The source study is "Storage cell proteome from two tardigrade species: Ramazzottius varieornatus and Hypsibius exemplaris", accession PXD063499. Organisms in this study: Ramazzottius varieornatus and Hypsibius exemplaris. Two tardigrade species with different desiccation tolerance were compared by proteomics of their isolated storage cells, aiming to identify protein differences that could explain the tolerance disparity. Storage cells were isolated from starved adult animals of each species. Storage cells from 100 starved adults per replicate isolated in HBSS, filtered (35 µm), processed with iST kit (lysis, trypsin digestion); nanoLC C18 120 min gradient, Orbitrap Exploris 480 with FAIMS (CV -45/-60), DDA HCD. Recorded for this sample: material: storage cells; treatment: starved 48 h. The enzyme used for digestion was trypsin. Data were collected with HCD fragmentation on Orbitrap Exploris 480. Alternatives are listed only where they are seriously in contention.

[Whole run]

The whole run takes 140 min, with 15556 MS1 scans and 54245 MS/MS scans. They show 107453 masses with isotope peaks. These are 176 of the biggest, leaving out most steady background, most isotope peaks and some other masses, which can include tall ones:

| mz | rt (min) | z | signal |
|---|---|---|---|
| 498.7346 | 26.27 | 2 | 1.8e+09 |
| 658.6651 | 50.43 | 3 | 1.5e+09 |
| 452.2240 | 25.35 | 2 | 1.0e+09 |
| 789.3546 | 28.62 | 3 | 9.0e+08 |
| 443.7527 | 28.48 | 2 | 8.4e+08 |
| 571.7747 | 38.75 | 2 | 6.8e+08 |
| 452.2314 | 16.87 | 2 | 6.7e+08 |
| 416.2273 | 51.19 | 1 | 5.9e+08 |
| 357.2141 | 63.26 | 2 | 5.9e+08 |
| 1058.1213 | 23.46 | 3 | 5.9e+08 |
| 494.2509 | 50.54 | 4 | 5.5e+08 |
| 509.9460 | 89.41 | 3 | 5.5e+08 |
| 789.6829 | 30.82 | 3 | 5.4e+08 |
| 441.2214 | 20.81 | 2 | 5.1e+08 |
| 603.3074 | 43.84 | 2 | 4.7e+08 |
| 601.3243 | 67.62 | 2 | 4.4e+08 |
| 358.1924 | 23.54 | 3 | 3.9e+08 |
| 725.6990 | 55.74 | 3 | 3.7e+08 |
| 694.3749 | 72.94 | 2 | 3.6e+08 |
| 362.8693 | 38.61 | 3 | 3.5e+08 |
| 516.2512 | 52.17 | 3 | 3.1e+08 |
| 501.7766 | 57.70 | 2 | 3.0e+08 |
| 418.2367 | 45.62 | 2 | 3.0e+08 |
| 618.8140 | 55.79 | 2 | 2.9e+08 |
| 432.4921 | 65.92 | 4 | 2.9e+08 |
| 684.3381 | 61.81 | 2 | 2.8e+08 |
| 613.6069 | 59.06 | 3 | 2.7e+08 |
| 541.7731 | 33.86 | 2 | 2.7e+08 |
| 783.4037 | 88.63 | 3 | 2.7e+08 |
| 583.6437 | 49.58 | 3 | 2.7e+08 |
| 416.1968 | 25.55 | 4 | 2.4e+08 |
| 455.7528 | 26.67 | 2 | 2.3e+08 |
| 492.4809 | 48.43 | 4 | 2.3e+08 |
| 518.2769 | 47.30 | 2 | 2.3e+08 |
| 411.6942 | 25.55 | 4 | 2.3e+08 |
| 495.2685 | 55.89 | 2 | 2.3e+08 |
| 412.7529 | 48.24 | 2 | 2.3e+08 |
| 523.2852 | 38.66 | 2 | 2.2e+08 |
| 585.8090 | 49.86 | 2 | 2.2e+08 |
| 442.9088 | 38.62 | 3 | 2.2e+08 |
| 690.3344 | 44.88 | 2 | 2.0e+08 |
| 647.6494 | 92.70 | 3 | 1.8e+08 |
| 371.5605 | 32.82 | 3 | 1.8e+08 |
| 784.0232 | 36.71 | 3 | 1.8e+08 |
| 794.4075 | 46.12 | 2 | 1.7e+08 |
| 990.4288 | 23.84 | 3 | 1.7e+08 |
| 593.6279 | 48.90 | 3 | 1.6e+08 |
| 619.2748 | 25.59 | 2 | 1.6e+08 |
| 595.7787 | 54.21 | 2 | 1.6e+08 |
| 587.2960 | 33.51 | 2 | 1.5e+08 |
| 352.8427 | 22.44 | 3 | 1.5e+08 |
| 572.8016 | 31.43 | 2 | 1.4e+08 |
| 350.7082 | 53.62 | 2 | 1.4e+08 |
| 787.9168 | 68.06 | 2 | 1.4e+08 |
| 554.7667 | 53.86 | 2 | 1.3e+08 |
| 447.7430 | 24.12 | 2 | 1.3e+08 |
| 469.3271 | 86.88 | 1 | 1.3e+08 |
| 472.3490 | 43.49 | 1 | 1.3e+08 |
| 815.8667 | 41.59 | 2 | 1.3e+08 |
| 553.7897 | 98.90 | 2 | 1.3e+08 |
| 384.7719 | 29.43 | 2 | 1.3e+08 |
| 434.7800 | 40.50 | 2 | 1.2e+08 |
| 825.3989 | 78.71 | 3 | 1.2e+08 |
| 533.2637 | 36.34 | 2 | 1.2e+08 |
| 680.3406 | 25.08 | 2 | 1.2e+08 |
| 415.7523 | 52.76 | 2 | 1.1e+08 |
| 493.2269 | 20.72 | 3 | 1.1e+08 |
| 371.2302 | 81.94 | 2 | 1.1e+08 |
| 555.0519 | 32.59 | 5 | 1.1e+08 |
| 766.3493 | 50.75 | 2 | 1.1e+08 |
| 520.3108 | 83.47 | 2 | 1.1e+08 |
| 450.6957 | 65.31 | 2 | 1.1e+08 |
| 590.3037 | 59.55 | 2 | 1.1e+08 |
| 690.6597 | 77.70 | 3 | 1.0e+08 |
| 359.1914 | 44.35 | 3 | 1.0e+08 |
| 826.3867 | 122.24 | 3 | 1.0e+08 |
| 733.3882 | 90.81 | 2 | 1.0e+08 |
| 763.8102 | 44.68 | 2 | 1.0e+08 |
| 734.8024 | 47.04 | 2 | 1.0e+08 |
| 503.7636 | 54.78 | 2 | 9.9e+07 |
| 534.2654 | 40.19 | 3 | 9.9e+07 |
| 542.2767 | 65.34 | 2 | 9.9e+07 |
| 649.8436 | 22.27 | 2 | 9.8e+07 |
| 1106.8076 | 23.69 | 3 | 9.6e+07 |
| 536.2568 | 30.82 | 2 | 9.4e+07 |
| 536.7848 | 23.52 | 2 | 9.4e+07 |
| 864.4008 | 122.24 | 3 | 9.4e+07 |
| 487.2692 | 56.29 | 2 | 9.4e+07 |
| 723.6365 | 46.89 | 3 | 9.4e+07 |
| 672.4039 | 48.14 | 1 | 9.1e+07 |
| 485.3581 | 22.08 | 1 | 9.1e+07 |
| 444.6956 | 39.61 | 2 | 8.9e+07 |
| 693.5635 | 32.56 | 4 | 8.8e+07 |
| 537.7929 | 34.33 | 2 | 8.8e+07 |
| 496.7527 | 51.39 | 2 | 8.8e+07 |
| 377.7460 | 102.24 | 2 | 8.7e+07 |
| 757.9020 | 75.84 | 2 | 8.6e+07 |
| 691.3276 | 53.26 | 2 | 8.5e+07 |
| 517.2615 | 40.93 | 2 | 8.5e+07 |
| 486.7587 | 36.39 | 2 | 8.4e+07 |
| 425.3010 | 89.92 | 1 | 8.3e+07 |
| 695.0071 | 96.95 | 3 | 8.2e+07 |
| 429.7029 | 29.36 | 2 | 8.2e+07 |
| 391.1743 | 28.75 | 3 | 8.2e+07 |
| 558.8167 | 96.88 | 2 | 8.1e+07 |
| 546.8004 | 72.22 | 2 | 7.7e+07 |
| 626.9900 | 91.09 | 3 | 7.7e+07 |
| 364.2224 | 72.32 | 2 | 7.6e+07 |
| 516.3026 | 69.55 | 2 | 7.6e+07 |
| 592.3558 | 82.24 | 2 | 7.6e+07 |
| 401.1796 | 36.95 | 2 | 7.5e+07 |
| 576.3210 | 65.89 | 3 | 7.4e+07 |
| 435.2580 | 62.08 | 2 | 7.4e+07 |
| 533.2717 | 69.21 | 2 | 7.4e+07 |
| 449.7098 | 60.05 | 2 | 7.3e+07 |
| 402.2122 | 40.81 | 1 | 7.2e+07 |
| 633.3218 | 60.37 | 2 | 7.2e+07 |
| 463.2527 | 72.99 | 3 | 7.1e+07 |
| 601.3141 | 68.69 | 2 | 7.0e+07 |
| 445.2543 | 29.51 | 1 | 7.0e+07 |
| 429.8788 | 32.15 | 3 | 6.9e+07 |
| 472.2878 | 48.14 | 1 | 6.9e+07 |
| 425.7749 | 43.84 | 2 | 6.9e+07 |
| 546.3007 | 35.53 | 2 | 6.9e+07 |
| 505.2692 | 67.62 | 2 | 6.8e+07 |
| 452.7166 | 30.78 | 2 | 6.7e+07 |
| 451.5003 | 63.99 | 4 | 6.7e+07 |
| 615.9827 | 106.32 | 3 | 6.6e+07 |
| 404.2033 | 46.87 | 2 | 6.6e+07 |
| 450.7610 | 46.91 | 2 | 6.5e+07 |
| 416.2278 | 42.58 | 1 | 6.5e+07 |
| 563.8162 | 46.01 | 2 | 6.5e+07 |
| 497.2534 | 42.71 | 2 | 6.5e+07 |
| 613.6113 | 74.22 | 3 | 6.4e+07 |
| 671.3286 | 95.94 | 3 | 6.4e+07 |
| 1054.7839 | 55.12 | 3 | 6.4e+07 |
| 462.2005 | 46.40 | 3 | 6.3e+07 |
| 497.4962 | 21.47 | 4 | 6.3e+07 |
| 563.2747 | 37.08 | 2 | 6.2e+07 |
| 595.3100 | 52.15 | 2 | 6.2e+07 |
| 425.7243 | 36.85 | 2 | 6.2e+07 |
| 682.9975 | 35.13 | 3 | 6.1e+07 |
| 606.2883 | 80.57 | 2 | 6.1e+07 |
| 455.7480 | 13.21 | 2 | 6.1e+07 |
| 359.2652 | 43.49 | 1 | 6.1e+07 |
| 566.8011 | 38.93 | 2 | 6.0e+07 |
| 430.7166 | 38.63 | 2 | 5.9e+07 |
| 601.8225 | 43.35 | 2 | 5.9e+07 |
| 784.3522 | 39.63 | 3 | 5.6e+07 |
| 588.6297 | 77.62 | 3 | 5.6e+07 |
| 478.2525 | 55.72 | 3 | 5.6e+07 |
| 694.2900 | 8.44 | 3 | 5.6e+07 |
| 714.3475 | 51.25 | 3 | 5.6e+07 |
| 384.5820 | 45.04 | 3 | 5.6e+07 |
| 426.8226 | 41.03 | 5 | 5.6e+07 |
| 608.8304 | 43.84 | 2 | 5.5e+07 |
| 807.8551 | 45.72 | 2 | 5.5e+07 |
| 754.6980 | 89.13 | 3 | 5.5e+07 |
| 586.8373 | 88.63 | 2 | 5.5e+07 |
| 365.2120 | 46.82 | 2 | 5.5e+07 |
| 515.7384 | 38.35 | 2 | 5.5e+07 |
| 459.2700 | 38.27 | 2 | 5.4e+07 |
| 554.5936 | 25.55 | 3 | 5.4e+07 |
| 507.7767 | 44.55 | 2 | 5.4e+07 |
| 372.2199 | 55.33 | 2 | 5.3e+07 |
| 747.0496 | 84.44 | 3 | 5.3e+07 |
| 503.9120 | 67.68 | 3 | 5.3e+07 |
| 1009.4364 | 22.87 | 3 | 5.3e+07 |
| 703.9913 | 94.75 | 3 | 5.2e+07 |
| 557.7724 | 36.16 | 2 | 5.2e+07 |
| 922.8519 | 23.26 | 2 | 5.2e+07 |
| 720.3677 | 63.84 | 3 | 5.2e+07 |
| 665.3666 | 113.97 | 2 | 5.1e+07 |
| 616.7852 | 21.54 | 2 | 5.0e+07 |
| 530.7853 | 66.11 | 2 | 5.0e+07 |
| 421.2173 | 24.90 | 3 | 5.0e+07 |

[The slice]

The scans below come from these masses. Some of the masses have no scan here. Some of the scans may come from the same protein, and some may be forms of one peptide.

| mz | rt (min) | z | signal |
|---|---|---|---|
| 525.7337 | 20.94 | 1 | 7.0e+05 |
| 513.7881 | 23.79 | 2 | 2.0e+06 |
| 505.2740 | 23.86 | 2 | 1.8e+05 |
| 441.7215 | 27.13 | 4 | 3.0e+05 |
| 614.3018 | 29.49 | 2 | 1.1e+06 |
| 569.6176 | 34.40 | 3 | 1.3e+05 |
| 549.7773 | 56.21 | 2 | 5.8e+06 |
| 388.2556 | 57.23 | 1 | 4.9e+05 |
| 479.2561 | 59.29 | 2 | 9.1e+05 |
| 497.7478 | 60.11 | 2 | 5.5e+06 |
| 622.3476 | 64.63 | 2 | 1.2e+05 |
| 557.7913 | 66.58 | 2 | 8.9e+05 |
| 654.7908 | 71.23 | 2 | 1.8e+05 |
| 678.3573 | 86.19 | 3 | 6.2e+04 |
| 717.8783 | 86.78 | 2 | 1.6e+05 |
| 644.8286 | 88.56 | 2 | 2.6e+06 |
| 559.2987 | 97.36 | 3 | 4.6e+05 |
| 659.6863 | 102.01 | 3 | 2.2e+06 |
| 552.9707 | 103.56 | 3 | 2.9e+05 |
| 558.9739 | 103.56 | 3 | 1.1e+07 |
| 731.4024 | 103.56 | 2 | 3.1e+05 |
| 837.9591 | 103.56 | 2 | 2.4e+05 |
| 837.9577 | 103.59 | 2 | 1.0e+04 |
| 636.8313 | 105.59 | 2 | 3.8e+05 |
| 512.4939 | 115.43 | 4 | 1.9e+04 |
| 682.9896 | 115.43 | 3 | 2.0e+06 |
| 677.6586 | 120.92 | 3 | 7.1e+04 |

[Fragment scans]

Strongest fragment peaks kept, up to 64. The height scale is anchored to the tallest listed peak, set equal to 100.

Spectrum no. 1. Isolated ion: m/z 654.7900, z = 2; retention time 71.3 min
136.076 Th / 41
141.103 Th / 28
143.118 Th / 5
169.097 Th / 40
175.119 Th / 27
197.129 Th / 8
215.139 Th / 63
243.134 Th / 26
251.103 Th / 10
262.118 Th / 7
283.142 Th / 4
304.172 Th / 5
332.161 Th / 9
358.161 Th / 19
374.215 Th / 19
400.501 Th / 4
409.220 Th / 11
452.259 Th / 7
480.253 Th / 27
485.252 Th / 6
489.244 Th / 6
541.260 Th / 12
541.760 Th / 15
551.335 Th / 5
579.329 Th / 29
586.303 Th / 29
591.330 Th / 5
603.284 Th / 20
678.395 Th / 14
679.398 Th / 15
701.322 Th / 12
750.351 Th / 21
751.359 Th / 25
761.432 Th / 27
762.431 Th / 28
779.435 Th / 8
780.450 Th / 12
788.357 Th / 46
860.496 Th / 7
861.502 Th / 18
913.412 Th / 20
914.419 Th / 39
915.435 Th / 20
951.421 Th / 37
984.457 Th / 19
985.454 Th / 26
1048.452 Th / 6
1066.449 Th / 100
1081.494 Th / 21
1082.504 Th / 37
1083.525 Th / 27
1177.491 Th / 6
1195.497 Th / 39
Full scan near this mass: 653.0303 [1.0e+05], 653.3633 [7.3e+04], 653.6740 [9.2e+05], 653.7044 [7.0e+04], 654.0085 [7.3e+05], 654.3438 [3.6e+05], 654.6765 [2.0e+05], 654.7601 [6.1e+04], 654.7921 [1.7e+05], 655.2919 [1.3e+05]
Identified fragments:
y1: 175.119
y3: 485.252
y4: 586.303
y5: 701.322
y6: 788.357
y7: 951.421
y8: 1066.449
y9: 1195.497
b2: 243.134
b3: 358.161
y9-H2O: 1177.491
a2: 215.139
internal-YS: 251.103
Imm-Y: 136.076
Top hit: LEDYSDTFYR
Chance of being right: 99%
From: Surfeit locus protein 4 homolog (RvY_07661-1, A0A1D1V2Y9)
Probable co-eluting peptide: AVTHAVVTVPAYFNDAQR, charge 3, m/z 653.67; its peaks: y3 374.215, b4 409.220, b5 480.253, y4 489.244, b6 579.329, y5 603.284, b7 678.395, y6 750.351, y7 913.412, y8 984.457

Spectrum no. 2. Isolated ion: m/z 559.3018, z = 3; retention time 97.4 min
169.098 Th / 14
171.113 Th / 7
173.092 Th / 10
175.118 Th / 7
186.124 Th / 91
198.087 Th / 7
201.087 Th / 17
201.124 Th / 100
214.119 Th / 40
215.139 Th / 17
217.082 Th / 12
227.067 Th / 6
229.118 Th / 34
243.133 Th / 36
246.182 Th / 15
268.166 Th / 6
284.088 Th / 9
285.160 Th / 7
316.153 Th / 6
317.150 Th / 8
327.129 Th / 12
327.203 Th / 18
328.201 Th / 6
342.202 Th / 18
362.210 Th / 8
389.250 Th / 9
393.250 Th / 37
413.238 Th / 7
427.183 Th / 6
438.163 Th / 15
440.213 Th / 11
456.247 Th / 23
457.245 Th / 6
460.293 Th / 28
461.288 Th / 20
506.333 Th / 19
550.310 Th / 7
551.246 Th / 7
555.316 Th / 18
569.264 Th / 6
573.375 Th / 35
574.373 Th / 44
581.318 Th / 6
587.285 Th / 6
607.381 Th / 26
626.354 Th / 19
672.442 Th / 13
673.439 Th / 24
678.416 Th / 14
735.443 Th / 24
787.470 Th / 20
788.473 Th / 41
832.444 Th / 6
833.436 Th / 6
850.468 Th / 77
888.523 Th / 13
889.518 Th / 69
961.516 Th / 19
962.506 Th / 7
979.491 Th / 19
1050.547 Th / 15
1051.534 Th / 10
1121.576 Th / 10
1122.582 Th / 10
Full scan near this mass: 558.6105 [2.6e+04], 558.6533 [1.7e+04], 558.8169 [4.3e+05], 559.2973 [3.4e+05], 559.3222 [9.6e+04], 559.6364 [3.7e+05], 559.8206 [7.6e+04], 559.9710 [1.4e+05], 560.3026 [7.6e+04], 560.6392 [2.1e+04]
Identified fragments:
y2: 246.182
y3: 393.250
y4: 506.333
y5: 607.381
y6: 678.416
y7: 735.443
y8: 850.468
y10: 1050.547
y11: 1121.576
b2: 214.119
b3: 327.203
b4: 456.247
b5: 555.316
b6: 626.354
y8-H2O: 832.444
y8-NH3: 833.436
y9-H2O: 961.516
a2: 186.124
internal-VLE: 342.202
internal-TIF: 362.210
internal-LEVA: 413.238
y11 isotope: 1122.582
Top hit: NVLEVAAEN[+0.9840]GATIFVK
Chance of being right: 99%
From: FAS1 domain-containing protein (RvY_06556-1, A0A1D1V8K7)

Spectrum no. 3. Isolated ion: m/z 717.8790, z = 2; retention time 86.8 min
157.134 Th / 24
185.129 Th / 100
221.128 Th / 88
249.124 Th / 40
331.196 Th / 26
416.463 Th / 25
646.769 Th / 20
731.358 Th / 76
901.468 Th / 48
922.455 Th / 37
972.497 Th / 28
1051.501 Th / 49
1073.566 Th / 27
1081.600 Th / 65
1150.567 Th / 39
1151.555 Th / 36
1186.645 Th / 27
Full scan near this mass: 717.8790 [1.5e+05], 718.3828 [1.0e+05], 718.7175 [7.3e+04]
Identified fragments:
y7: 731.358
y9: 901.468
y10: 972.497
y11: 1073.566
y12: 1186.645
b2: 249.124
a2: 221.128
Top hit: TFLTAGLPSVGDEK
Chance of being right: 90%
From: Surfeit locus protein 4 homolog (RvY_07661-1, A0A1D1V2Y9)

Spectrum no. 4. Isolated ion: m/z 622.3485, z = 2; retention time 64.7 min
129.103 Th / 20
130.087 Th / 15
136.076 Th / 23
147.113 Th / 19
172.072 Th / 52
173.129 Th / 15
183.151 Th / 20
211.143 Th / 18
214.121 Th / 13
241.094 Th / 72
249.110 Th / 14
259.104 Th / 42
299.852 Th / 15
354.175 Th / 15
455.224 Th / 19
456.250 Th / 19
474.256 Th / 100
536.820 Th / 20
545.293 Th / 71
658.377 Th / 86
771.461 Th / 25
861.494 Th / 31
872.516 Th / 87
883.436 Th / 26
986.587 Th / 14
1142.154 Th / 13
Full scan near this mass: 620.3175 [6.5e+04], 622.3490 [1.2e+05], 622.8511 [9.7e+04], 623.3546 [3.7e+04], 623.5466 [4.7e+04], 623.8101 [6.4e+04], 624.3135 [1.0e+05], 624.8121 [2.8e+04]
Identified fragments:
y1: 147.113
y4: 474.256
y5: 545.293
y6: 658.377
y7: 771.461
y8: 872.516
y10^2: 536.820
b2: 172.072
b3: 259.104
y1-H2O: 129.103
y1-NH3: 130.087
y4-H2O: 456.250
b3-H2O: 241.094
b4-H2O: 354.175
b5-H2O: 455.224
Top hit: NGSLTILAPTEK
Chance of being right: 99%
From: FAS1 domain-containing protein (RvY_06556-1, A0A1D1V8K7)

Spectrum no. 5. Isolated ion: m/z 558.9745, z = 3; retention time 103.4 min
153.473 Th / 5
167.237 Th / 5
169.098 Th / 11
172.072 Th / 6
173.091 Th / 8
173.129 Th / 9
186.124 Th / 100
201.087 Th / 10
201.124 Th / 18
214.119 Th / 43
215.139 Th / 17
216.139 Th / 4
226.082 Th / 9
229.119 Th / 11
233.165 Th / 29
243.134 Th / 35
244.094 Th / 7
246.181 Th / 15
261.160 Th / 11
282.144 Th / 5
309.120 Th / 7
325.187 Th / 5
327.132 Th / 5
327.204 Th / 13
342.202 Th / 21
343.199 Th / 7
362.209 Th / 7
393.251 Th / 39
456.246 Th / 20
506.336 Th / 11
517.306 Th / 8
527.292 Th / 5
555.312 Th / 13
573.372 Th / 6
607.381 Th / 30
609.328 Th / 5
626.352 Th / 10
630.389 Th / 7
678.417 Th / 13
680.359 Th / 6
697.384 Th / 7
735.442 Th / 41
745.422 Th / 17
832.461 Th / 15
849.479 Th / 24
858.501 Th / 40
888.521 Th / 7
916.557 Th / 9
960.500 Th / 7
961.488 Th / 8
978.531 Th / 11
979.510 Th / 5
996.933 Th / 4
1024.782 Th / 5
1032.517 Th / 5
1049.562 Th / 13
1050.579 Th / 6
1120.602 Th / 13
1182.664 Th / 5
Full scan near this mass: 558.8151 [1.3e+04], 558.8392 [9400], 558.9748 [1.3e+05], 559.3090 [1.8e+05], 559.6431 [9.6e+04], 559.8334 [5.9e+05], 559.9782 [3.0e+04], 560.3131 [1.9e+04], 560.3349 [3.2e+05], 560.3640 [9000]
Compared with scan 2, the neutral mass is about 0.98 Da lighter. Recurring here: scan 2's b5, b6, y2, y3, y4, y5, y6 and y7. Moved by the same mass: that scan's y8 to 849.479, y10 to 1049.562, y11 to 1120.602.
Identified fragments:
y2: 246.181
y3: 393.251
y4: 506.336
y5: 607.381
y6: 678.417
y7: 735.442
y8: 849.479
y9: 978.531
y10: 1049.562
y11: 1120.602
b2: 214.119
b3: 327.204
b4: 456.246
b5: 555.312
b6: 626.352
b7: 697.384
y8-NH3: 832.461
y9-NH3: 961.488
b6-NH3: 609.328
b7-NH3: 680.359
a2: 186.124
internal-NG: 172.072
internal-AT: 173.091
internal-AE: 201.087
internal-EV-CO: 201.124
internal-TI: 215.139
internal-EN-H2O: 226.082
internal-EV: 229.119
internal-LE: 243.134
internal-EN: 244.094
internal-VLE: 342.202
internal-GATI: 343.199
internal-TIF: 362.209
Top hit: NVLEVAAENGATIFVK
Chance of being right: 99%
From: FAS1 domain-containing protein (RvY_06556-1, A0A1D1V8K7)
Probable co-eluting peptide: FIIDLITQR, charge 2, m/z 559.83; its peaks: b2 261.160, y4 517.306, y5 630.389, y6 745.422, y7 858.501

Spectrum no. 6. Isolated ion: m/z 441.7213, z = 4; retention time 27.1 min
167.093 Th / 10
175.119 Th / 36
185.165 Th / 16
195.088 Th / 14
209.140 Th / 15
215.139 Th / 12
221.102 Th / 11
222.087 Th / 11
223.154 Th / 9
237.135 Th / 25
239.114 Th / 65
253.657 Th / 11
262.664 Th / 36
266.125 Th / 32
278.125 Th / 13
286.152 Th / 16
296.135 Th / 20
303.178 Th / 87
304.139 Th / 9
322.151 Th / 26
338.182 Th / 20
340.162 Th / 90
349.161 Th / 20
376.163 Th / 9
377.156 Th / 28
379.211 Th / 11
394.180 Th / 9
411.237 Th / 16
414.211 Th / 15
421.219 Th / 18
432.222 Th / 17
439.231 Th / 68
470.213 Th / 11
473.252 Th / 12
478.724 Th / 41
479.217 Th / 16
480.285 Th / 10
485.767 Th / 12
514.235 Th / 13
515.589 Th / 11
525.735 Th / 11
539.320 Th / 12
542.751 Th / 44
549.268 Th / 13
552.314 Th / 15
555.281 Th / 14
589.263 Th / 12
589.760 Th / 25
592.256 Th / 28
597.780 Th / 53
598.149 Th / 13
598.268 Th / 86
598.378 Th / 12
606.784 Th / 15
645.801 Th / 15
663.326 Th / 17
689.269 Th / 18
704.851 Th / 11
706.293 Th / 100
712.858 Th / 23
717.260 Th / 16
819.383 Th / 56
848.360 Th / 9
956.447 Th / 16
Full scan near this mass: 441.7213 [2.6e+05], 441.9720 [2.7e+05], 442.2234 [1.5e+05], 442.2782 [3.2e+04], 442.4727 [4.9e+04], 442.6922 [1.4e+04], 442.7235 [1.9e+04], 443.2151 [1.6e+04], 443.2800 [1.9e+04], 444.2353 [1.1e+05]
Identified fragments:
y1: 175.119
y2: 303.178
y3: 432.222
y4: 592.256
y5: 706.293
y6: 819.383
y7: 956.447
y7^2: 478.724
y8^2: 514.235
y9^2: 542.751
y10^2: 606.784
y11^2: 663.326
y12^2: 712.858
b3: 340.162
b4: 439.231
b5: 552.314
b9^2: 473.252
y2-NH3: 286.152
y3-H2O: 414.211
y5-NH3: 689.269
y7-NH3^2: 470.213
y10-H2O^2: 597.780
y10-NH3^2: 598.268
b3-H2O: 322.151
b4-H2O: 421.219
a4: 411.237
internal-HV-CO: 209.140
internal-TH-H2O: 221.102
internal-HV: 237.135
internal-TH: 239.114
internal-GAH: 266.125
internal-THV: 338.182
internal-GAHI: 379.211
Top hit: TTHVIQGAHINC[+57.0215]EQR
Chance of being right: 95%
From: FAS1 domain-containing protein (RvY_06556-1, A0A1D1V8K7)

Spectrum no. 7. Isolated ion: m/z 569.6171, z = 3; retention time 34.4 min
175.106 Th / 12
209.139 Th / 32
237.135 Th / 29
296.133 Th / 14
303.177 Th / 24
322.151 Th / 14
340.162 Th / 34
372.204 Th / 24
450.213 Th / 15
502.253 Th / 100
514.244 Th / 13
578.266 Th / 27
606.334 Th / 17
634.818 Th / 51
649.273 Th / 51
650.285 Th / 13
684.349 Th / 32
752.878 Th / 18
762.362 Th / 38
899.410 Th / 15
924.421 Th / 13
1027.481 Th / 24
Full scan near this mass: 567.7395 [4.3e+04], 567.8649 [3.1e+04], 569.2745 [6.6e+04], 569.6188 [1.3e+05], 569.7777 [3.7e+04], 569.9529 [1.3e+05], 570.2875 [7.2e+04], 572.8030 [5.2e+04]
Relative to scan 6, this peptide measures about 57.03 Da lighter. The peaks in common include scan 6's b3 and y2. Shifted by that mass, divided by the ion's charge: scan 6's y5 to 649.273, y6 to 762.362, y7 to 899.410, y7^2 to 450.213, y9^2 to 514.244.
Identified fragments:
y2: 303.177
y5: 649.273
y6: 762.362
y7: 899.410
y7^2: 450.213
y9: 1027.481
y9^2: 514.244
y10^2: 578.266
y11^2: 634.818
y12^2: 684.349
y13^2: 752.878
y13^3: 502.253
b3: 340.162
b3-H2O: 322.151
a2: 175.106
internal-HV-CO: 209.139
internal-HV: 237.135
Top hit: TTHVIQGAHINCEQR
Chance of being right: 99%
From: FAS1 domain-containing protein (RvY_06556-1, A0A1D1V8K7)

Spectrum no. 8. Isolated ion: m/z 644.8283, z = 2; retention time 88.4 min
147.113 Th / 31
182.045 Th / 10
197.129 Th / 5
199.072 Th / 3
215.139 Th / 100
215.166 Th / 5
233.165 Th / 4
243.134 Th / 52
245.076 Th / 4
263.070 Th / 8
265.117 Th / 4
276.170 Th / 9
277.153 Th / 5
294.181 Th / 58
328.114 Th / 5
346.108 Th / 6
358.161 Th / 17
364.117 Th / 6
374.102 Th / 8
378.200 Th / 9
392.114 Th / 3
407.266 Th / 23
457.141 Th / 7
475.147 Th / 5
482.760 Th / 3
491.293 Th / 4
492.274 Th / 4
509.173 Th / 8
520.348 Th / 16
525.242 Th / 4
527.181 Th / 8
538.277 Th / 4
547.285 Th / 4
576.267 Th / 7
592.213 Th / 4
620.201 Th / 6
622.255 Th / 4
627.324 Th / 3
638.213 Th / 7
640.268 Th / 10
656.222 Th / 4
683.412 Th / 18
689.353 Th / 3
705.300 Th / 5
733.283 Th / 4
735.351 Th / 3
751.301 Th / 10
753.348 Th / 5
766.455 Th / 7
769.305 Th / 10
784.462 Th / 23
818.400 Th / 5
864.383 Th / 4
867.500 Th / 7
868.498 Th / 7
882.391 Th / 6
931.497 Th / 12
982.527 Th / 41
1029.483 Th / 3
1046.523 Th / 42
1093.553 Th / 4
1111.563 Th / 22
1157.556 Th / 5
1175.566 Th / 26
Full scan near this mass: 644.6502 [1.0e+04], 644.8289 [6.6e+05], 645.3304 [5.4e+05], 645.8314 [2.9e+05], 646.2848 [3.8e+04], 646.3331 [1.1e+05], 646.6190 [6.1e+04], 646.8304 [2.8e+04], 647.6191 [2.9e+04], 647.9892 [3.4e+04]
Identified fragments:
y1: 147.113
y2: 294.181
y3: 407.266
y4: 520.348
y5: 683.412
y6: 784.462
y7: 931.497
y8: 1046.523
y9: 1175.566
b2: 243.134
b3: 358.161
b6: 769.305
b7: 882.391
y2-H2O: 276.170
y2-NH3: 277.153
y6-H2O: 766.455
y7-CH4SO: 867.500
y8-CH4SO: 982.527
y9-CH4SO: 1111.563
y9-H2O: 1157.556
b6-H2O: 751.301
b7-H2O: 864.383
a2: 215.139
internal-ED: 245.076
internal-DM[+15.9949]: 263.070
internal-TY: 265.117
internal-DM[+15.9949]T-H2O: 346.108
internal-DM[+15.9949]T: 364.117
internal-EDM[+15.9949]-H2O: 374.102
internal-TYL: 378.200
internal-EDM[+15.9949]: 392.114
internal-DM[+15.9949]TY: 527.181
y7-CH4SO isotope: 868.498
Top hit: IEDM[+15.9949]TYLIFK
Chance of being right: 99%
From: Dynein light chain (RvY_18167-1, A0A1D1WA01)

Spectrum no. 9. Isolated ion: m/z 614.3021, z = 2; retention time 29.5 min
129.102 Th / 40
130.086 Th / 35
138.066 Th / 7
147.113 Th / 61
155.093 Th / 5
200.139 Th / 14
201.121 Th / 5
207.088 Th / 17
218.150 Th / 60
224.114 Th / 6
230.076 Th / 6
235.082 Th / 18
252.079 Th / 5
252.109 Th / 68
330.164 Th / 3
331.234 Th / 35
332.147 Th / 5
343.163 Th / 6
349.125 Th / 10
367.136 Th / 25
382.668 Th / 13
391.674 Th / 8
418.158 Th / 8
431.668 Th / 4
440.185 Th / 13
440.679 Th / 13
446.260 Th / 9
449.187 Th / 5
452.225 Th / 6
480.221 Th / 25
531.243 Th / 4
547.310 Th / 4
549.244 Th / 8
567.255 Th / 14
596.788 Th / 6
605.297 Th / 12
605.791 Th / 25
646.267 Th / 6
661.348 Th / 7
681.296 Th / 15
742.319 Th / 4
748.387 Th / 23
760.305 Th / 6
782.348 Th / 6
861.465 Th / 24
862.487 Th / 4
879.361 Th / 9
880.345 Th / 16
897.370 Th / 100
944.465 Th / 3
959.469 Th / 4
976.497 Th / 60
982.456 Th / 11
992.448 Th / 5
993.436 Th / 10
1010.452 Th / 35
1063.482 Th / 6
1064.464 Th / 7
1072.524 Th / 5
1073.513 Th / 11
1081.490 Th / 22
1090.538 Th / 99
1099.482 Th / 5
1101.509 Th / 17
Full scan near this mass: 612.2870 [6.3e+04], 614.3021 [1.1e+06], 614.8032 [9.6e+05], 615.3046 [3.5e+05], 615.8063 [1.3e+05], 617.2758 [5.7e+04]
Identified fragments:
y1: 147.113
y2: 218.150
y3: 331.234
y4: 446.260
y5: 547.310
y6: 661.348
y7: 748.387
y8: 861.465
y9: 976.497
y10: 1090.538
b2: 252.109
b3: 367.136
b4: 480.221
b5: 567.255
b6: 681.296
b7: 782.348
b7^2: 391.674
b8: 897.370
b8^2: 449.187
b9: 1010.452
b10: 1081.490
y1-H2O: 129.102
y1-NH3: 130.086
y2-H2O: 200.139
y2-NH3: 201.121
y9-NH3: 959.469
y10-H2O: 1072.524
y10-NH3: 1073.513
b2-NH3: 235.082
b3-H2O: 349.125
b5-H2O: 549.244
b6-H2O^2: 332.147
b7-H2O^2: 382.668
b8-H2O: 879.361
b8-NH3: 880.345
b8-H2O^2: 440.185
b8-NH3^2: 440.679
b9-H2O: 992.448
b9-NH3: 993.436
b10-H2O: 1063.482
b10-NH3: 1064.464
a2: 224.114
a4: 452.225
a9: 982.456
precursor-H2O^2: 605.297
precursor-NH3^2: 605.791
internal-ND: 230.076
internal-TDL: 330.164
internal-NDL: 343.163
internal-SNTD: 418.158
Top hit: HNDLSNTDLAK
Chance of being right: 99%
From: Dynein light chain (RvY_18167-1, A0A1D1WA01)

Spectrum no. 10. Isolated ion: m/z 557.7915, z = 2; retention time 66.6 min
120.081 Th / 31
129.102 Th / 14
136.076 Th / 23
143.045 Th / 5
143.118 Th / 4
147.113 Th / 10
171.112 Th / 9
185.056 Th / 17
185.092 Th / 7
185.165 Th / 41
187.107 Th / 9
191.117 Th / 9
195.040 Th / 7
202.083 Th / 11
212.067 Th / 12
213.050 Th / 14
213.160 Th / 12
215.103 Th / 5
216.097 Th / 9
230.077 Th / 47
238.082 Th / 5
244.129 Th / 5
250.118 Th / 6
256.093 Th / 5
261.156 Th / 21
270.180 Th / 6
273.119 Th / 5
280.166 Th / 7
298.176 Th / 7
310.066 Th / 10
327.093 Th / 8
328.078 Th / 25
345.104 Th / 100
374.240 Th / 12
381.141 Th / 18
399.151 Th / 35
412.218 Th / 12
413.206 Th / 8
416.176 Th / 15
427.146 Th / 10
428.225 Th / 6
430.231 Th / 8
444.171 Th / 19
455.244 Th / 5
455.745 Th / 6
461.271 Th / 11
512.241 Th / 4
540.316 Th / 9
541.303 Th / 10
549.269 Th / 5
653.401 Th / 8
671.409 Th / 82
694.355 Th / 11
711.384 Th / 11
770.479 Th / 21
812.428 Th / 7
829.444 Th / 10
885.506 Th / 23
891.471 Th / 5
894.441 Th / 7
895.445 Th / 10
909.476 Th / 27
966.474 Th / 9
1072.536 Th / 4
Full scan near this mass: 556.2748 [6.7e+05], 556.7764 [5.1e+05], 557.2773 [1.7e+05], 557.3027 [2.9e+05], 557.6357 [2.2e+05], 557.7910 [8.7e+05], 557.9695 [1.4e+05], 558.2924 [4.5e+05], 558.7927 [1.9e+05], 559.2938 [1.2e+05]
Identified fragments:
y1: 147.113
y2: 261.156
y3: 374.240
y4: 461.271
y6: 671.409
y7: 770.479
y8: 885.506
b2: 230.077
b3: 345.104
b4: 444.171
y1-H2O: 129.102
y2-NH3: 244.129
y5-H2O: 540.316
y5-NH3: 541.303
y6-H2O: 653.401
b2-H2O: 212.067
b2-NH3: 213.050
b3-H2O: 327.093
b3-NH3: 328.078
b4-NH3: 427.146
a2: 202.083
a4: 416.176
internal-PS: 185.092
internal-VL-CO: 185.165
internal-DV-CO: 187.107
internal-VL: 213.160
internal-DV: 215.103
internal-LPS-H2O: 280.166
internal-LPS: 298.176
internal-PSLN: 412.218
Top hit: DNDVLPSLNK
Chance of being right: 99%
From: FAS1 domain-containing protein (RvY_06556-1, A0A1D1V8K7)

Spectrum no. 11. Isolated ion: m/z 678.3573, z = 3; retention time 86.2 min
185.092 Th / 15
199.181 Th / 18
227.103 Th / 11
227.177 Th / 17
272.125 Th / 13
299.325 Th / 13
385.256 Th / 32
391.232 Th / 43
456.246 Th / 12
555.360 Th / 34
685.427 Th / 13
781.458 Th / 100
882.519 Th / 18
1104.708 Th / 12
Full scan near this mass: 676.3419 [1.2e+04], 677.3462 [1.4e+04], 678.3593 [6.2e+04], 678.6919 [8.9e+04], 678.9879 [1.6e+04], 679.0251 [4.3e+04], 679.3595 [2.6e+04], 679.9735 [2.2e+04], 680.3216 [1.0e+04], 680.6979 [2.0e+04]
Identified fragments:
y3: 385.256
y5: 555.360
y7: 781.458
y7^2: 391.232
y8: 882.519
b2: 227.177
b4: 456.246
a2: 199.181
internal-PE: 227.103
internal-DVG: 272.125
Top hit: LLNDVGYSTSTTPEGIPIR
Chance of being right: 90%
From: Uncharacterized protein (RvY_06137-1, A0A1D1V3W7)

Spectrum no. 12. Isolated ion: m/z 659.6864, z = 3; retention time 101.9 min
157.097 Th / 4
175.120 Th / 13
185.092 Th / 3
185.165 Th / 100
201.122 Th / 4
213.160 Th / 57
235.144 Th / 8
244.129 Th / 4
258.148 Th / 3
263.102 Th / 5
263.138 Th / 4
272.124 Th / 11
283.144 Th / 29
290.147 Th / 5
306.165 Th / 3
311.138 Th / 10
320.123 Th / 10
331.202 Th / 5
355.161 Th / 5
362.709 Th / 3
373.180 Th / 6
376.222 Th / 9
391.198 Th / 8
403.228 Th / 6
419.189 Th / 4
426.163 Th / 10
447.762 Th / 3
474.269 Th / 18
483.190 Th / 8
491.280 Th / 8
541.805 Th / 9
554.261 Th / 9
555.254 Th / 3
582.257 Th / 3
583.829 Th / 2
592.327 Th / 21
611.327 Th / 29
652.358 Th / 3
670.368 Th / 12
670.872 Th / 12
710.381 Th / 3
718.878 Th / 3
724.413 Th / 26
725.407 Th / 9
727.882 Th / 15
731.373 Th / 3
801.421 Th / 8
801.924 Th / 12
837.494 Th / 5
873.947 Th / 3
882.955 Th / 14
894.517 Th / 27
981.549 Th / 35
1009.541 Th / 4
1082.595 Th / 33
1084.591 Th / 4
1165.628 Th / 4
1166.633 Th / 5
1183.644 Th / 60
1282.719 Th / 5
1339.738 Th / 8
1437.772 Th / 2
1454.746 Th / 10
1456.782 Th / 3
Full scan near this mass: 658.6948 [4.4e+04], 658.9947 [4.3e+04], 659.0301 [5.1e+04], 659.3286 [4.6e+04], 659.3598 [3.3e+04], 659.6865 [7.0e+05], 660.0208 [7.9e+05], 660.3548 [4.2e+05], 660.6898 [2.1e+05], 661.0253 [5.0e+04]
Identified fragments:
y1: 175.120
y2: 290.147
y3: 403.228
y4: 474.269
y5: 611.327
y5^2: 306.165
y6: 724.413
y6^2: 362.709
y7: 837.494
y8: 894.517
y8^2: 447.762
y9: 981.549
y9^2: 491.280
y10: 1082.595
y10^2: 541.805
y11: 1183.644
y11^2: 592.327
y12: 1282.719
y13: 1339.738
y13^2: 670.368
y14: 1454.746
y14^2: 727.882
y15^2: 801.421
y16^2: 882.955
b2: 213.160
b3: 376.222
y11-H2O: 1165.628
y11-NH3: 1166.633
y14-H2O^2: 718.878
y16-H2O^2: 873.947
a2: 185.165
internal-GV: 157.097
internal-VT: 201.122
internal-VY-CO: 235.144
internal-FD: 263.102
internal-VY: 263.138
internal-DGV: 272.124
internal-YF-CO: 283.144
internal-YF: 311.138
internal-FDG: 320.123
internal-YFD: 426.163
internal-YFDG: 483.190
y13^2 isotope: 670.872
y15^2 isotope: 801.924
Top hit: IVYFDGVTTSGIIHAIDR
Chance of being right: 99%
From: FAS1 domain-containing protein (RvY_06556-1, A0A1D1V8K7)

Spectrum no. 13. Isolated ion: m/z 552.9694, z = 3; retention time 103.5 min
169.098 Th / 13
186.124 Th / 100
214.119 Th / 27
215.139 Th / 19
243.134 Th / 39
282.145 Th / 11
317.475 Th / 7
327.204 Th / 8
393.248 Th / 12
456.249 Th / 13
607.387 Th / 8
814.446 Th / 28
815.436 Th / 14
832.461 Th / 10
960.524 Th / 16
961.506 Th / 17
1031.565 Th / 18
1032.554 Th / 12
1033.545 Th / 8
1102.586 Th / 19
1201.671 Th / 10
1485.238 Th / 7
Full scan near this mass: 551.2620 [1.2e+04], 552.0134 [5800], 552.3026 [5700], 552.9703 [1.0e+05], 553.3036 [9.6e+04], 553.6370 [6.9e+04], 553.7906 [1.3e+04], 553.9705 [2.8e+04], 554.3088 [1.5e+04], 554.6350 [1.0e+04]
Relative to scan 5, this peptide measures about 18.02 Da lighter. The peaks in common include that scan's b2, b3, b4, y3 and y5. Moved by the same mass: that scan's y9 to 960.524, y10 to 1031.565, y11 to 1102.586.
Identified fragments:
y3: 393.248
y5: 607.387
y9: 960.524
y10: 1031.565
y11: 1102.586
y12: 1201.671
b2: 214.119
b3: 327.204
b4: 456.249
y8-NH3: 832.461
a2: 186.124
internal-TI: 215.139
internal-LE: 243.134
Top hit: NVLEVAAE[-18.0106]NGATIFVK
Chance of being right: 80%
From: FAS1 domain-containing protein (RvY_06556-1, A0A1D1V8K7), if the peptide is right

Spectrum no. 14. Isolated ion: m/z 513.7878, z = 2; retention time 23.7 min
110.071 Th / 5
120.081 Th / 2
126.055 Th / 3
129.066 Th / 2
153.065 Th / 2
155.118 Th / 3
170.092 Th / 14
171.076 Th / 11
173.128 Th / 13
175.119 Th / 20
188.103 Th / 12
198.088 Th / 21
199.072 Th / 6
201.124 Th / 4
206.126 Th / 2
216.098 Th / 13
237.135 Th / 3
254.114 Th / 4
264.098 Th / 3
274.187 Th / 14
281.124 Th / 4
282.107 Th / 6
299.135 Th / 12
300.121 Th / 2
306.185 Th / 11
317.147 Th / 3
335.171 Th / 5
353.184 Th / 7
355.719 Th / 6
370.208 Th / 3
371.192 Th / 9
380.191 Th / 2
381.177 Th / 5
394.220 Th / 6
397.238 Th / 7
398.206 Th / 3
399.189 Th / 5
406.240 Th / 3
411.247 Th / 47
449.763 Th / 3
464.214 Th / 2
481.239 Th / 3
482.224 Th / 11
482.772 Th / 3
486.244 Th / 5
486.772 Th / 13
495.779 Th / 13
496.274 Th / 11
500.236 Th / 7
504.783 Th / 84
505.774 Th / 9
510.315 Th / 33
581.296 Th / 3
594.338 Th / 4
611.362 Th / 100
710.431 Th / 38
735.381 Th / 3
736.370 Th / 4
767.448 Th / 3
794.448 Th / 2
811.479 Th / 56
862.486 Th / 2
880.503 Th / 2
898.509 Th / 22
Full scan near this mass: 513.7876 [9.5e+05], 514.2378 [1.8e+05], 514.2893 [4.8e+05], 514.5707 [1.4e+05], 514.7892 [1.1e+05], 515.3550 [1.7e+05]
Identified fragments:
y1: 175.119
y2: 274.187
y3: 411.247
y4: 510.315
y5: 611.362
y5^2: 306.185
y6: 710.431
y6^2: 355.719
y7: 811.479
y7^2: 406.240
y8: 898.509
y8^2: 449.763
b2: 216.098
b3: 317.147
y3-NH3: 394.220
y5-NH3: 594.338
y7-NH3: 794.448
y7-H2O^2: 397.238
y8-H2O: 880.503
b2-H2O: 198.088
b2-NH3: 199.072
b3-H2O: 299.135
b3-NH3: 300.121
b4-H2O: 398.206
b4-NH3: 399.189
b5-NH3: 500.236
b7-H2O: 735.381
a2: 188.103
precursor-H2O^2: 504.783
internal-TV-CO: 173.128
internal-TV: 201.124
internal-VH: 237.135
Imm-H: 110.071
Top hit: QSTVTVHVR
Chance of being right: 99%
From: FAS1 domain-containing protein (RvY_06556-1, A0A1D1V8K7)

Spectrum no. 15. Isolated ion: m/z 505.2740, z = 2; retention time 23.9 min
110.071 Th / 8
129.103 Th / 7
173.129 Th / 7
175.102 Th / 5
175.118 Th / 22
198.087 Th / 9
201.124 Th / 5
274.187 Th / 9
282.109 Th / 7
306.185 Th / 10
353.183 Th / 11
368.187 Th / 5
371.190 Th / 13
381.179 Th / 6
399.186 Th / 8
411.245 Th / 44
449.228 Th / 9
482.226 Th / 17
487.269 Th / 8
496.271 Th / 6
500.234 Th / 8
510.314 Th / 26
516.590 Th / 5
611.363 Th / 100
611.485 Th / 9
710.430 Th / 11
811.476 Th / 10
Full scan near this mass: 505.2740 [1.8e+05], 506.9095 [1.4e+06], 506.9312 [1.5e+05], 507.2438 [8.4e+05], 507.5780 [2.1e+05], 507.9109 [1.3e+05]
Relative to scan 14, this peptide measures about 17.03 Da lighter. The peaks in common include that scan's y1, y2, y3, y4, y5, y5^2, y6 and y7.
Identified fragments:
y1: 175.118
y2: 274.187
y3: 411.245
y4: 510.314
y5: 611.363
y5^2: 306.185
y6: 710.430
y7: 811.476
b4: 399.186
b5: 500.234
b3-H2O: 282.109
b4-H2O: 381.179
b5-H2O: 482.226
a4: 371.190
precursor-H2O^2: 496.271
internal-TV-CO: 173.129
internal-TV: 201.124
Imm-H: 110.071
Top hit: [-17.0265]-QSTVTVHVR
Chance of being right: 99%
From: FAS1 domain-containing protein (RvY_06556-1, A0A1D1V8K7)

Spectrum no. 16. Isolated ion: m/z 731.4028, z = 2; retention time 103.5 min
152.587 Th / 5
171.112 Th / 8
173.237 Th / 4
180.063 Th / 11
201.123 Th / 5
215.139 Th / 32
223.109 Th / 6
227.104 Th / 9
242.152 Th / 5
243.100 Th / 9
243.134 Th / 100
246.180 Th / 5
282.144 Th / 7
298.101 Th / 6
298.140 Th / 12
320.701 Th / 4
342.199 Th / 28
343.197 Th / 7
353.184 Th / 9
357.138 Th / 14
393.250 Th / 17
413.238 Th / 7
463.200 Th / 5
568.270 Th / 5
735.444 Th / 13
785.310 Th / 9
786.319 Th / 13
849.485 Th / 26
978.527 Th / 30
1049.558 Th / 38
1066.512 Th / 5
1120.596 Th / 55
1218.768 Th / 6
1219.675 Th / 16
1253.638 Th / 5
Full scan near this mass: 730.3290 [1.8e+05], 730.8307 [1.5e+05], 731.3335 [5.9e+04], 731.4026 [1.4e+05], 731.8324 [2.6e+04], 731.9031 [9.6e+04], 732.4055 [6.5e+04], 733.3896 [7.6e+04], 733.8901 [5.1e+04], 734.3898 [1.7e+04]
Compared with scan 5, the neutral mass is about 213.11 Da lighter. The two peak together, so the shorter may have broken off the longer in the ion source. Recurring here: that scan's y2, y3, y7, y8, y9, y10 and y11. Moved by the same mass: that scan's b4 to 243.134 (b2 here), b5 to 342.199 (b3 here), b6 to 413.238 (b4 here).
Identified fragments:
y2: 246.180
y3: 393.250
y7: 735.444
y8: 849.485
y9: 978.527
y10: 1049.558
y11: 1120.596
y12: 1219.675
b2: 243.134
b3: 342.199
b4: 413.238
a2: 215.139
internal-VA: 171.112
internal-VAA: 242.152
internal-GATI: 343.197
Top hit: LEVAAENGATIFVK
Chance of being right: 99%
From: FAS1 domain-containing protein (RvY_06556-1, A0A1D1V8K7)

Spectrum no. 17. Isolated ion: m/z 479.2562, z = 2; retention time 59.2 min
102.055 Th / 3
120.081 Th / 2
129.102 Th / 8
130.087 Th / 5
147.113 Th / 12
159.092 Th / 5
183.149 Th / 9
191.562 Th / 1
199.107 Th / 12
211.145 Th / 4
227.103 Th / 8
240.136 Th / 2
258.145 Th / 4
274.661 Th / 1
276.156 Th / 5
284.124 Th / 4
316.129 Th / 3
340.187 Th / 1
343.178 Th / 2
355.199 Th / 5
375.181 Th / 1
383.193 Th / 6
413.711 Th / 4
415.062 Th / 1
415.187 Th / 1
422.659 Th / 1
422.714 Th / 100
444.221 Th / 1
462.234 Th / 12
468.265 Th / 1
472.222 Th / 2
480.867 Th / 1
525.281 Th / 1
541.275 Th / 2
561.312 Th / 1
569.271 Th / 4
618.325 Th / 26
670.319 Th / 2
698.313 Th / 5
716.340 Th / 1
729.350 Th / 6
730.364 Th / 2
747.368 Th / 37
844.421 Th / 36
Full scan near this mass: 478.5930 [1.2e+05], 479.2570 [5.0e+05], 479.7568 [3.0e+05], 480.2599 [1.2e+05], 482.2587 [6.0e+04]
Identified fragments:
y1: 147.113
y2: 276.156
y3: 462.234
y5: 618.325
y6: 747.368
y7: 844.421
y7^2: 422.714
b2: 211.145
b3: 340.187
y1-H2O: 129.102
y1-NH3: 130.087
y2-H2O: 258.145
y3-H2O: 444.221
y7-H2O^2: 413.711
a2: 183.149
internal-PE-CO: 199.107
internal-PE: 227.103
internal-PEG: 284.124
internal-WE: 316.129
internal-GVW: 343.178
internal-PEGV: 383.193
internal-EGVW: 472.222
internal-PEGVW: 569.271
internal-PEGVWE: 698.313
Imm-E: 102.055
Imm-W: 159.092
Top hit: LPEGVWEK
Chance of being right: 99%
From: FAS1 domain-containing protein (RvY_06556-1, A0A1D1V8K7)

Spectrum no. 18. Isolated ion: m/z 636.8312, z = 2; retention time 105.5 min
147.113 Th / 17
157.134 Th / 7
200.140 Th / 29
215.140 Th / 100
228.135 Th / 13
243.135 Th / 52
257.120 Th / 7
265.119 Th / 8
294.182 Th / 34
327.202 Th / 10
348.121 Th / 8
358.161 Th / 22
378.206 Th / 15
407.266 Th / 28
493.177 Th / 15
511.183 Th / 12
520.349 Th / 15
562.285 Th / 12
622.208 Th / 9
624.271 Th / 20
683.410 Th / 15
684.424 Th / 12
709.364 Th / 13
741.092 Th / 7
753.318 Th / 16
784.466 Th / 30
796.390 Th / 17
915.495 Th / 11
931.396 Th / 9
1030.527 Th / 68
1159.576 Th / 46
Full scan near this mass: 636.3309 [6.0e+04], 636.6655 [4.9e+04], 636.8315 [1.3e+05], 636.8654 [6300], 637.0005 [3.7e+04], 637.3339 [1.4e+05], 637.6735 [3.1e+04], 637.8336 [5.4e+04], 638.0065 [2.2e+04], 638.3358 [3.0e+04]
Relative to scan 8, this peptide measures about 15.99 Da lighter. Shared peaks include that scan's b2, b3, y1, y2, y3, y4, y5 and y6. Moved by the same mass: scan 8's b6 to 753.318, y7 to 915.495, y8 to 1030.527, y9 to 1159.576.
Identified fragments:
y1: 147.113
y2: 294.182
y3: 407.266
y4: 520.349
y5: 683.410
y6: 784.466
y7: 915.495
y8: 1030.527
y9: 1159.576
b2: 243.135
b3: 358.161
b6: 753.318
a2: 215.140
internal-TY: 265.119
internal-DMT: 348.121
internal-DMTY: 511.183
Top hit: IEDMTYLIFK
Chance of being right: 99%
From: Dynein light chain (RvY_18167-1, A0A1D1WA01)

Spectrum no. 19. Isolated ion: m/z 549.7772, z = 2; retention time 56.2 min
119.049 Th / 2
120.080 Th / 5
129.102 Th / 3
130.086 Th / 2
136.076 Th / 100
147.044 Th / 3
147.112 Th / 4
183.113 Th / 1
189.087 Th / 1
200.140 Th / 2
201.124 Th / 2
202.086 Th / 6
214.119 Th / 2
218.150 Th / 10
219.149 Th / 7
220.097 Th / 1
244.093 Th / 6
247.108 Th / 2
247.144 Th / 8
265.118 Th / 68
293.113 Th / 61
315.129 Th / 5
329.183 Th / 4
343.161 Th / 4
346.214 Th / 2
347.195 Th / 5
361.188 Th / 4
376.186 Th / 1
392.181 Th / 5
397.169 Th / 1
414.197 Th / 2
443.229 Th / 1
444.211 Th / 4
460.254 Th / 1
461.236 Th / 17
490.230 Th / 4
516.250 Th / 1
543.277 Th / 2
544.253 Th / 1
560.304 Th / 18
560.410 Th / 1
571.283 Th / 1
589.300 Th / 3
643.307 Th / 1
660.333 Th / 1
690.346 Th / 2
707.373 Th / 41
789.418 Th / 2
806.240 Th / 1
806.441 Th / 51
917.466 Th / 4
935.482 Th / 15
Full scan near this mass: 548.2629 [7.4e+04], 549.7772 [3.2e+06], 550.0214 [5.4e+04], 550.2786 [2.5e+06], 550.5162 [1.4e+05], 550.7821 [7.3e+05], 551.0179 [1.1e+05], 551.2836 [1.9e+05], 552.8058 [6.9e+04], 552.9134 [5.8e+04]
Identified fragments:
y1: 147.112
y2: 218.150
y3: 347.195
y4: 461.236
y5: 560.304
y6: 707.373
y7: 806.441
y8: 935.482
b2: 293.113
b3: 392.181
y1-H2O: 129.102
y1-NH3: 130.086
y2-H2O: 200.140
y2-NH3: 201.124
y3-H2O: 329.183
y4-H2O: 443.229
y4-NH3: 444.211
y5-NH3: 543.277
y6-NH3: 690.346
y7-NH3: 789.418
y8-H2O: 917.466
a2: 265.118
internal-VN: 214.119
internal-VF-CO: 219.149
internal-NE: 244.093
internal-VF: 247.144
internal-NEA: 315.129
internal-VNE: 343.161
internal-VFV: 346.214
internal-FVN: 361.188
internal-EVF: 376.186
internal-VNEA: 414.197
internal-VFVN: 460.254
internal-FVNE: 490.230
Imm-F: 120.080
Imm-Y: 136.076
Top hit: YEVFVNEAK
Chance of being right: 99%
From: FAS1 domain-containing protein (RvY_06556-1, A0A1D1V8K7)

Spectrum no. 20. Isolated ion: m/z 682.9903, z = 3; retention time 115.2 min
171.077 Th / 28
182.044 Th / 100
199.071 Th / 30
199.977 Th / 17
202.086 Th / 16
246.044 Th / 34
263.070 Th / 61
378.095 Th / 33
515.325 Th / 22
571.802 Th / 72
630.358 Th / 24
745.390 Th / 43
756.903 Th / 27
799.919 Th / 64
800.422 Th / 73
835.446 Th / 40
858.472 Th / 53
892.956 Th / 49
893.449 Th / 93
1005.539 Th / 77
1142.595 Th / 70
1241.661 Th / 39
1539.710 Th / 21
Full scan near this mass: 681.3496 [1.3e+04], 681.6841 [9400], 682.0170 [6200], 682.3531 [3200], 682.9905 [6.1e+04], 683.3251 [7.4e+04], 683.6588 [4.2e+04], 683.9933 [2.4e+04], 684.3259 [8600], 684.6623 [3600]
Identified fragments:
y4: 515.325
y5: 630.358
y6: 745.390
y7: 858.472
y8: 1005.539
y9: 1142.595
y9^2: 571.802
y10: 1241.661
y14^2: 799.919
y15^2: 835.446
y16^2: 892.956
b2: 263.070
b3: 378.095
b2-CH4SO: 199.071
y14^2 isotope: 800.422
Top hit: DM[+15.9949]DASNGVVHFIDDVIQR
Chance of being right: 99%
From: FAS1 domain-containing protein (RvY_06556-1, A0A1D1V8K7)

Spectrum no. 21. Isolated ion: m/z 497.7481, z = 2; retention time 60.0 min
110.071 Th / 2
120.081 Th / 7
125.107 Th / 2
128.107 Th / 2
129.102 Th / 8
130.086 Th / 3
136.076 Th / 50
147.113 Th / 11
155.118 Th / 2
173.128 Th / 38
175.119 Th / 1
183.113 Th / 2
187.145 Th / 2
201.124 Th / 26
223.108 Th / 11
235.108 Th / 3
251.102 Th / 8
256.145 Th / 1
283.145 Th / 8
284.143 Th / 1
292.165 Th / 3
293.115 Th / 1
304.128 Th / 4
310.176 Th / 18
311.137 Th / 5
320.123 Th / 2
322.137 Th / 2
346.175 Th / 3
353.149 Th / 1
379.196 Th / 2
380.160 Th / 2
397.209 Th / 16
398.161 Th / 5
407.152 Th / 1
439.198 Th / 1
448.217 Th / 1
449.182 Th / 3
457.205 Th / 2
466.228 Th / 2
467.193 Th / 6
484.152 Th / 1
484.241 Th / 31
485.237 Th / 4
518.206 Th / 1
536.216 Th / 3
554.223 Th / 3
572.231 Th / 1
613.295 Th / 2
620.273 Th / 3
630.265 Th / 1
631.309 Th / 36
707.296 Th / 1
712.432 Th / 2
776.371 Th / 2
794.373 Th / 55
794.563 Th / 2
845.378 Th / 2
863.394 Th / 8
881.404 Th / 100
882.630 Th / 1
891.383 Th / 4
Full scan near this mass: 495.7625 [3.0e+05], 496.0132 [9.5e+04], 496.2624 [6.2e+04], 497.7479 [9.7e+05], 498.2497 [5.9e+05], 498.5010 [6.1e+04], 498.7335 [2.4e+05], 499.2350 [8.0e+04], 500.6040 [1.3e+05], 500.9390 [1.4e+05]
Identified fragments:
y1: 147.113
y2: 310.176
y3: 397.209
y4: 484.241
y5: 631.309
y6: 794.373
y7: 881.404
b2: 201.124
y1-H2O: 129.102
y1-NH3: 130.086
y2-H2O: 292.165
y3-H2O: 379.196
y4-H2O: 466.228
y5-H2O: 613.295
y7-H2O: 863.394
b2-H2O: 183.113
b3-H2O: 346.175
a2: 173.128
internal-SY-CO: 223.108
internal-FS: 235.108
internal-SY: 251.102
internal-YF-CO: 283.145
internal-FSS-H2O: 304.128
internal-YF: 311.137
internal-FSS: 322.137
Imm-F: 120.081
Imm-Y: 136.076
Top hit: ISYFSSYK
Chance of being right: 99%
From: FAS1 domain-containing protein (RvY_06556-1, A0A1D1V8K7)

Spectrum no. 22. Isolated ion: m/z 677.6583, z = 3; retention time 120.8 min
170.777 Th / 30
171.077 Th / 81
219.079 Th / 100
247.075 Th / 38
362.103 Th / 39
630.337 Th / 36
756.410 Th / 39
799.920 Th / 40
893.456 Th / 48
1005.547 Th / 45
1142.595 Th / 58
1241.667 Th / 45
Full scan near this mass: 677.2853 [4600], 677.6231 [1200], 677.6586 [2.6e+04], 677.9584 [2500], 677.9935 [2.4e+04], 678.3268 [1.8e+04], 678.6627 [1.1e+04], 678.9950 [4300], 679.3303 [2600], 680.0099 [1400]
Against scan 20, this peptide measures about 16.00 Da lighter. The peaks in common include scan 20's y8, y9, y10 and y14^2. Moved by the same mass: that scan's b2 to 247.075, b3 to 362.103.
Identified fragments:
y8: 1005.547
y9: 1142.595
y10: 1241.667
y13^2: 756.410
y14^2: 799.920
b2: 247.075
b3: 362.103
a2: 219.079
Top hit: DMDASNGVVHFIDDVIQR
Chance of being right: 90%
From: FAS1 domain-containing protein (RvY_06556-1, A0A1D1V8K7)

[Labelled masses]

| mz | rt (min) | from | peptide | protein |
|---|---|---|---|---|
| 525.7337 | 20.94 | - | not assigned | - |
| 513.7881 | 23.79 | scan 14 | QSTVTVHVR | FAS1 domain-containing protein (A0A1D1V8K7) |
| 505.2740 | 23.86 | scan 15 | [-17.0265]-QSTVTVHVR | FAS1 domain-containing protein (A0A1D1V8K7) |
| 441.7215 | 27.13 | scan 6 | TTHVIQGAHINC[+57.0215]EQR | FAS1 domain-containing protein (A0A1D1V8K7) |
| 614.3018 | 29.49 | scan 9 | HNDLSNTDLAK | Dynein light chain (A0A1D1WA01) |
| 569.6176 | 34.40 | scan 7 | TTHVIQGAHINCEQR | FAS1 domain-containing protein (A0A1D1V8K7) |
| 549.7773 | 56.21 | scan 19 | YEVFVNEAK | FAS1 domain-containing protein (A0A1D1V8K7) |
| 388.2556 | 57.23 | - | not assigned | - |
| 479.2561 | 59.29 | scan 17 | LPEGVWEK | FAS1 domain-containing protein (A0A1D1V8K7) |
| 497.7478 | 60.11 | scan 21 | ISYFSSYK | FAS1 domain-containing protein (A0A1D1V8K7) |
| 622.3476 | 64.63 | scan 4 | NGSLTILAPTEK | FAS1 domain-containing protein (A0A1D1V8K7) |
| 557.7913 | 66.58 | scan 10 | DNDVLPSLNK | FAS1 domain-containing protein (A0A1D1V8K7) |
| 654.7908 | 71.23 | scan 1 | LEDYSDTFYR | Surfeit locus protein 4 homolog (A0A1D1V2Y9) |
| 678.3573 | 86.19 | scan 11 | LLNDVGYSTSTTPEGIPIR | Uncharacterized protein (A0A1D1V3W7) |
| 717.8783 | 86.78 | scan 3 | TFLTAGLPSVGDEK | Surfeit locus protein 4 homolog (A0A1D1V2Y9) |
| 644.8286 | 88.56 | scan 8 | IEDM[+15.9949]TYLIFK | Dynein light chain (A0A1D1WA01) |
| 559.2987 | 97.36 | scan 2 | NVLEVAAEN[+0.9840]GATIFVK | FAS1 domain-containing protein (A0A1D1V8K7) |
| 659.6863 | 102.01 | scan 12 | IVYFDGVTTSGIIHAIDR | FAS1 domain-containing protein (A0A1D1V8K7) |
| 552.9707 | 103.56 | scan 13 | NVLEVAAE[-18.0106]NGATIFVK (uncertain) | FAS1 domain-containing protein (A0A1D1V8K7), if the peptide is right |
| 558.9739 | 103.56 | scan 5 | NVLEVAAENGATIFVK | FAS1 domain-containing protein (A0A1D1V8K7) |
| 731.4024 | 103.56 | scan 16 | LEVAAENGATIFVK | FAS1 domain-containing protein (A0A1D1V8K7) |
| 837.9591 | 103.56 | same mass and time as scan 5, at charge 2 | NVLEVAAENGATIFVK | FAS1 domain-containing protein (A0A1D1V8K7) |
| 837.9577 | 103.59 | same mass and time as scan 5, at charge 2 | NVLEVAAENGATIFVK | FAS1 domain-containing protein (A0A1D1V8K7) |
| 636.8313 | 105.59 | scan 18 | IEDMTYLIFK | Dynein light chain (A0A1D1WA01) |
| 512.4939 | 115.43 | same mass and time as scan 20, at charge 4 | DM[+15.9949]DASNGVVHFIDDVIQR | FAS1 domain-containing protein (A0A1D1V8K7) |
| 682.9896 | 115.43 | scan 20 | DM[+15.9949]DASNGVVHFIDDVIQR | FAS1 domain-containing protein (A0A1D1V8K7) |
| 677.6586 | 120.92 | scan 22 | DMDASNGVVHFIDDVIQR | FAS1 domain-containing protein (A0A1D1V8K7) |

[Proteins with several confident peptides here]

- Scans 1 and 3: 2 peptides of Surfeit locus protein 4 homolog (RvY_07661-1, A0A1D1V2Y9). These scans cover residues 21-30 and 152-165 of its 283 residues.
- Scans 2, 4, 5, 6, 7, 10, 12, 14, 15, 16, 17, 19, 20, 21 and 22: 11 peptides of FAS1 domain-containing protein (RvY_06556-1, A0A1D1V8K7). These scans cover residues 73-88, 179-219, 245-256, 261-268, 296-314 and 329-355 of its 371 residues. Scan 13 may belong here too.
- Scans 8, 9 and 18: 2 peptides of Dynein light chain (RvY_18167-1, A0A1D1WA01). These scans cover residues 66-76 and 221-230 of its 235 residues.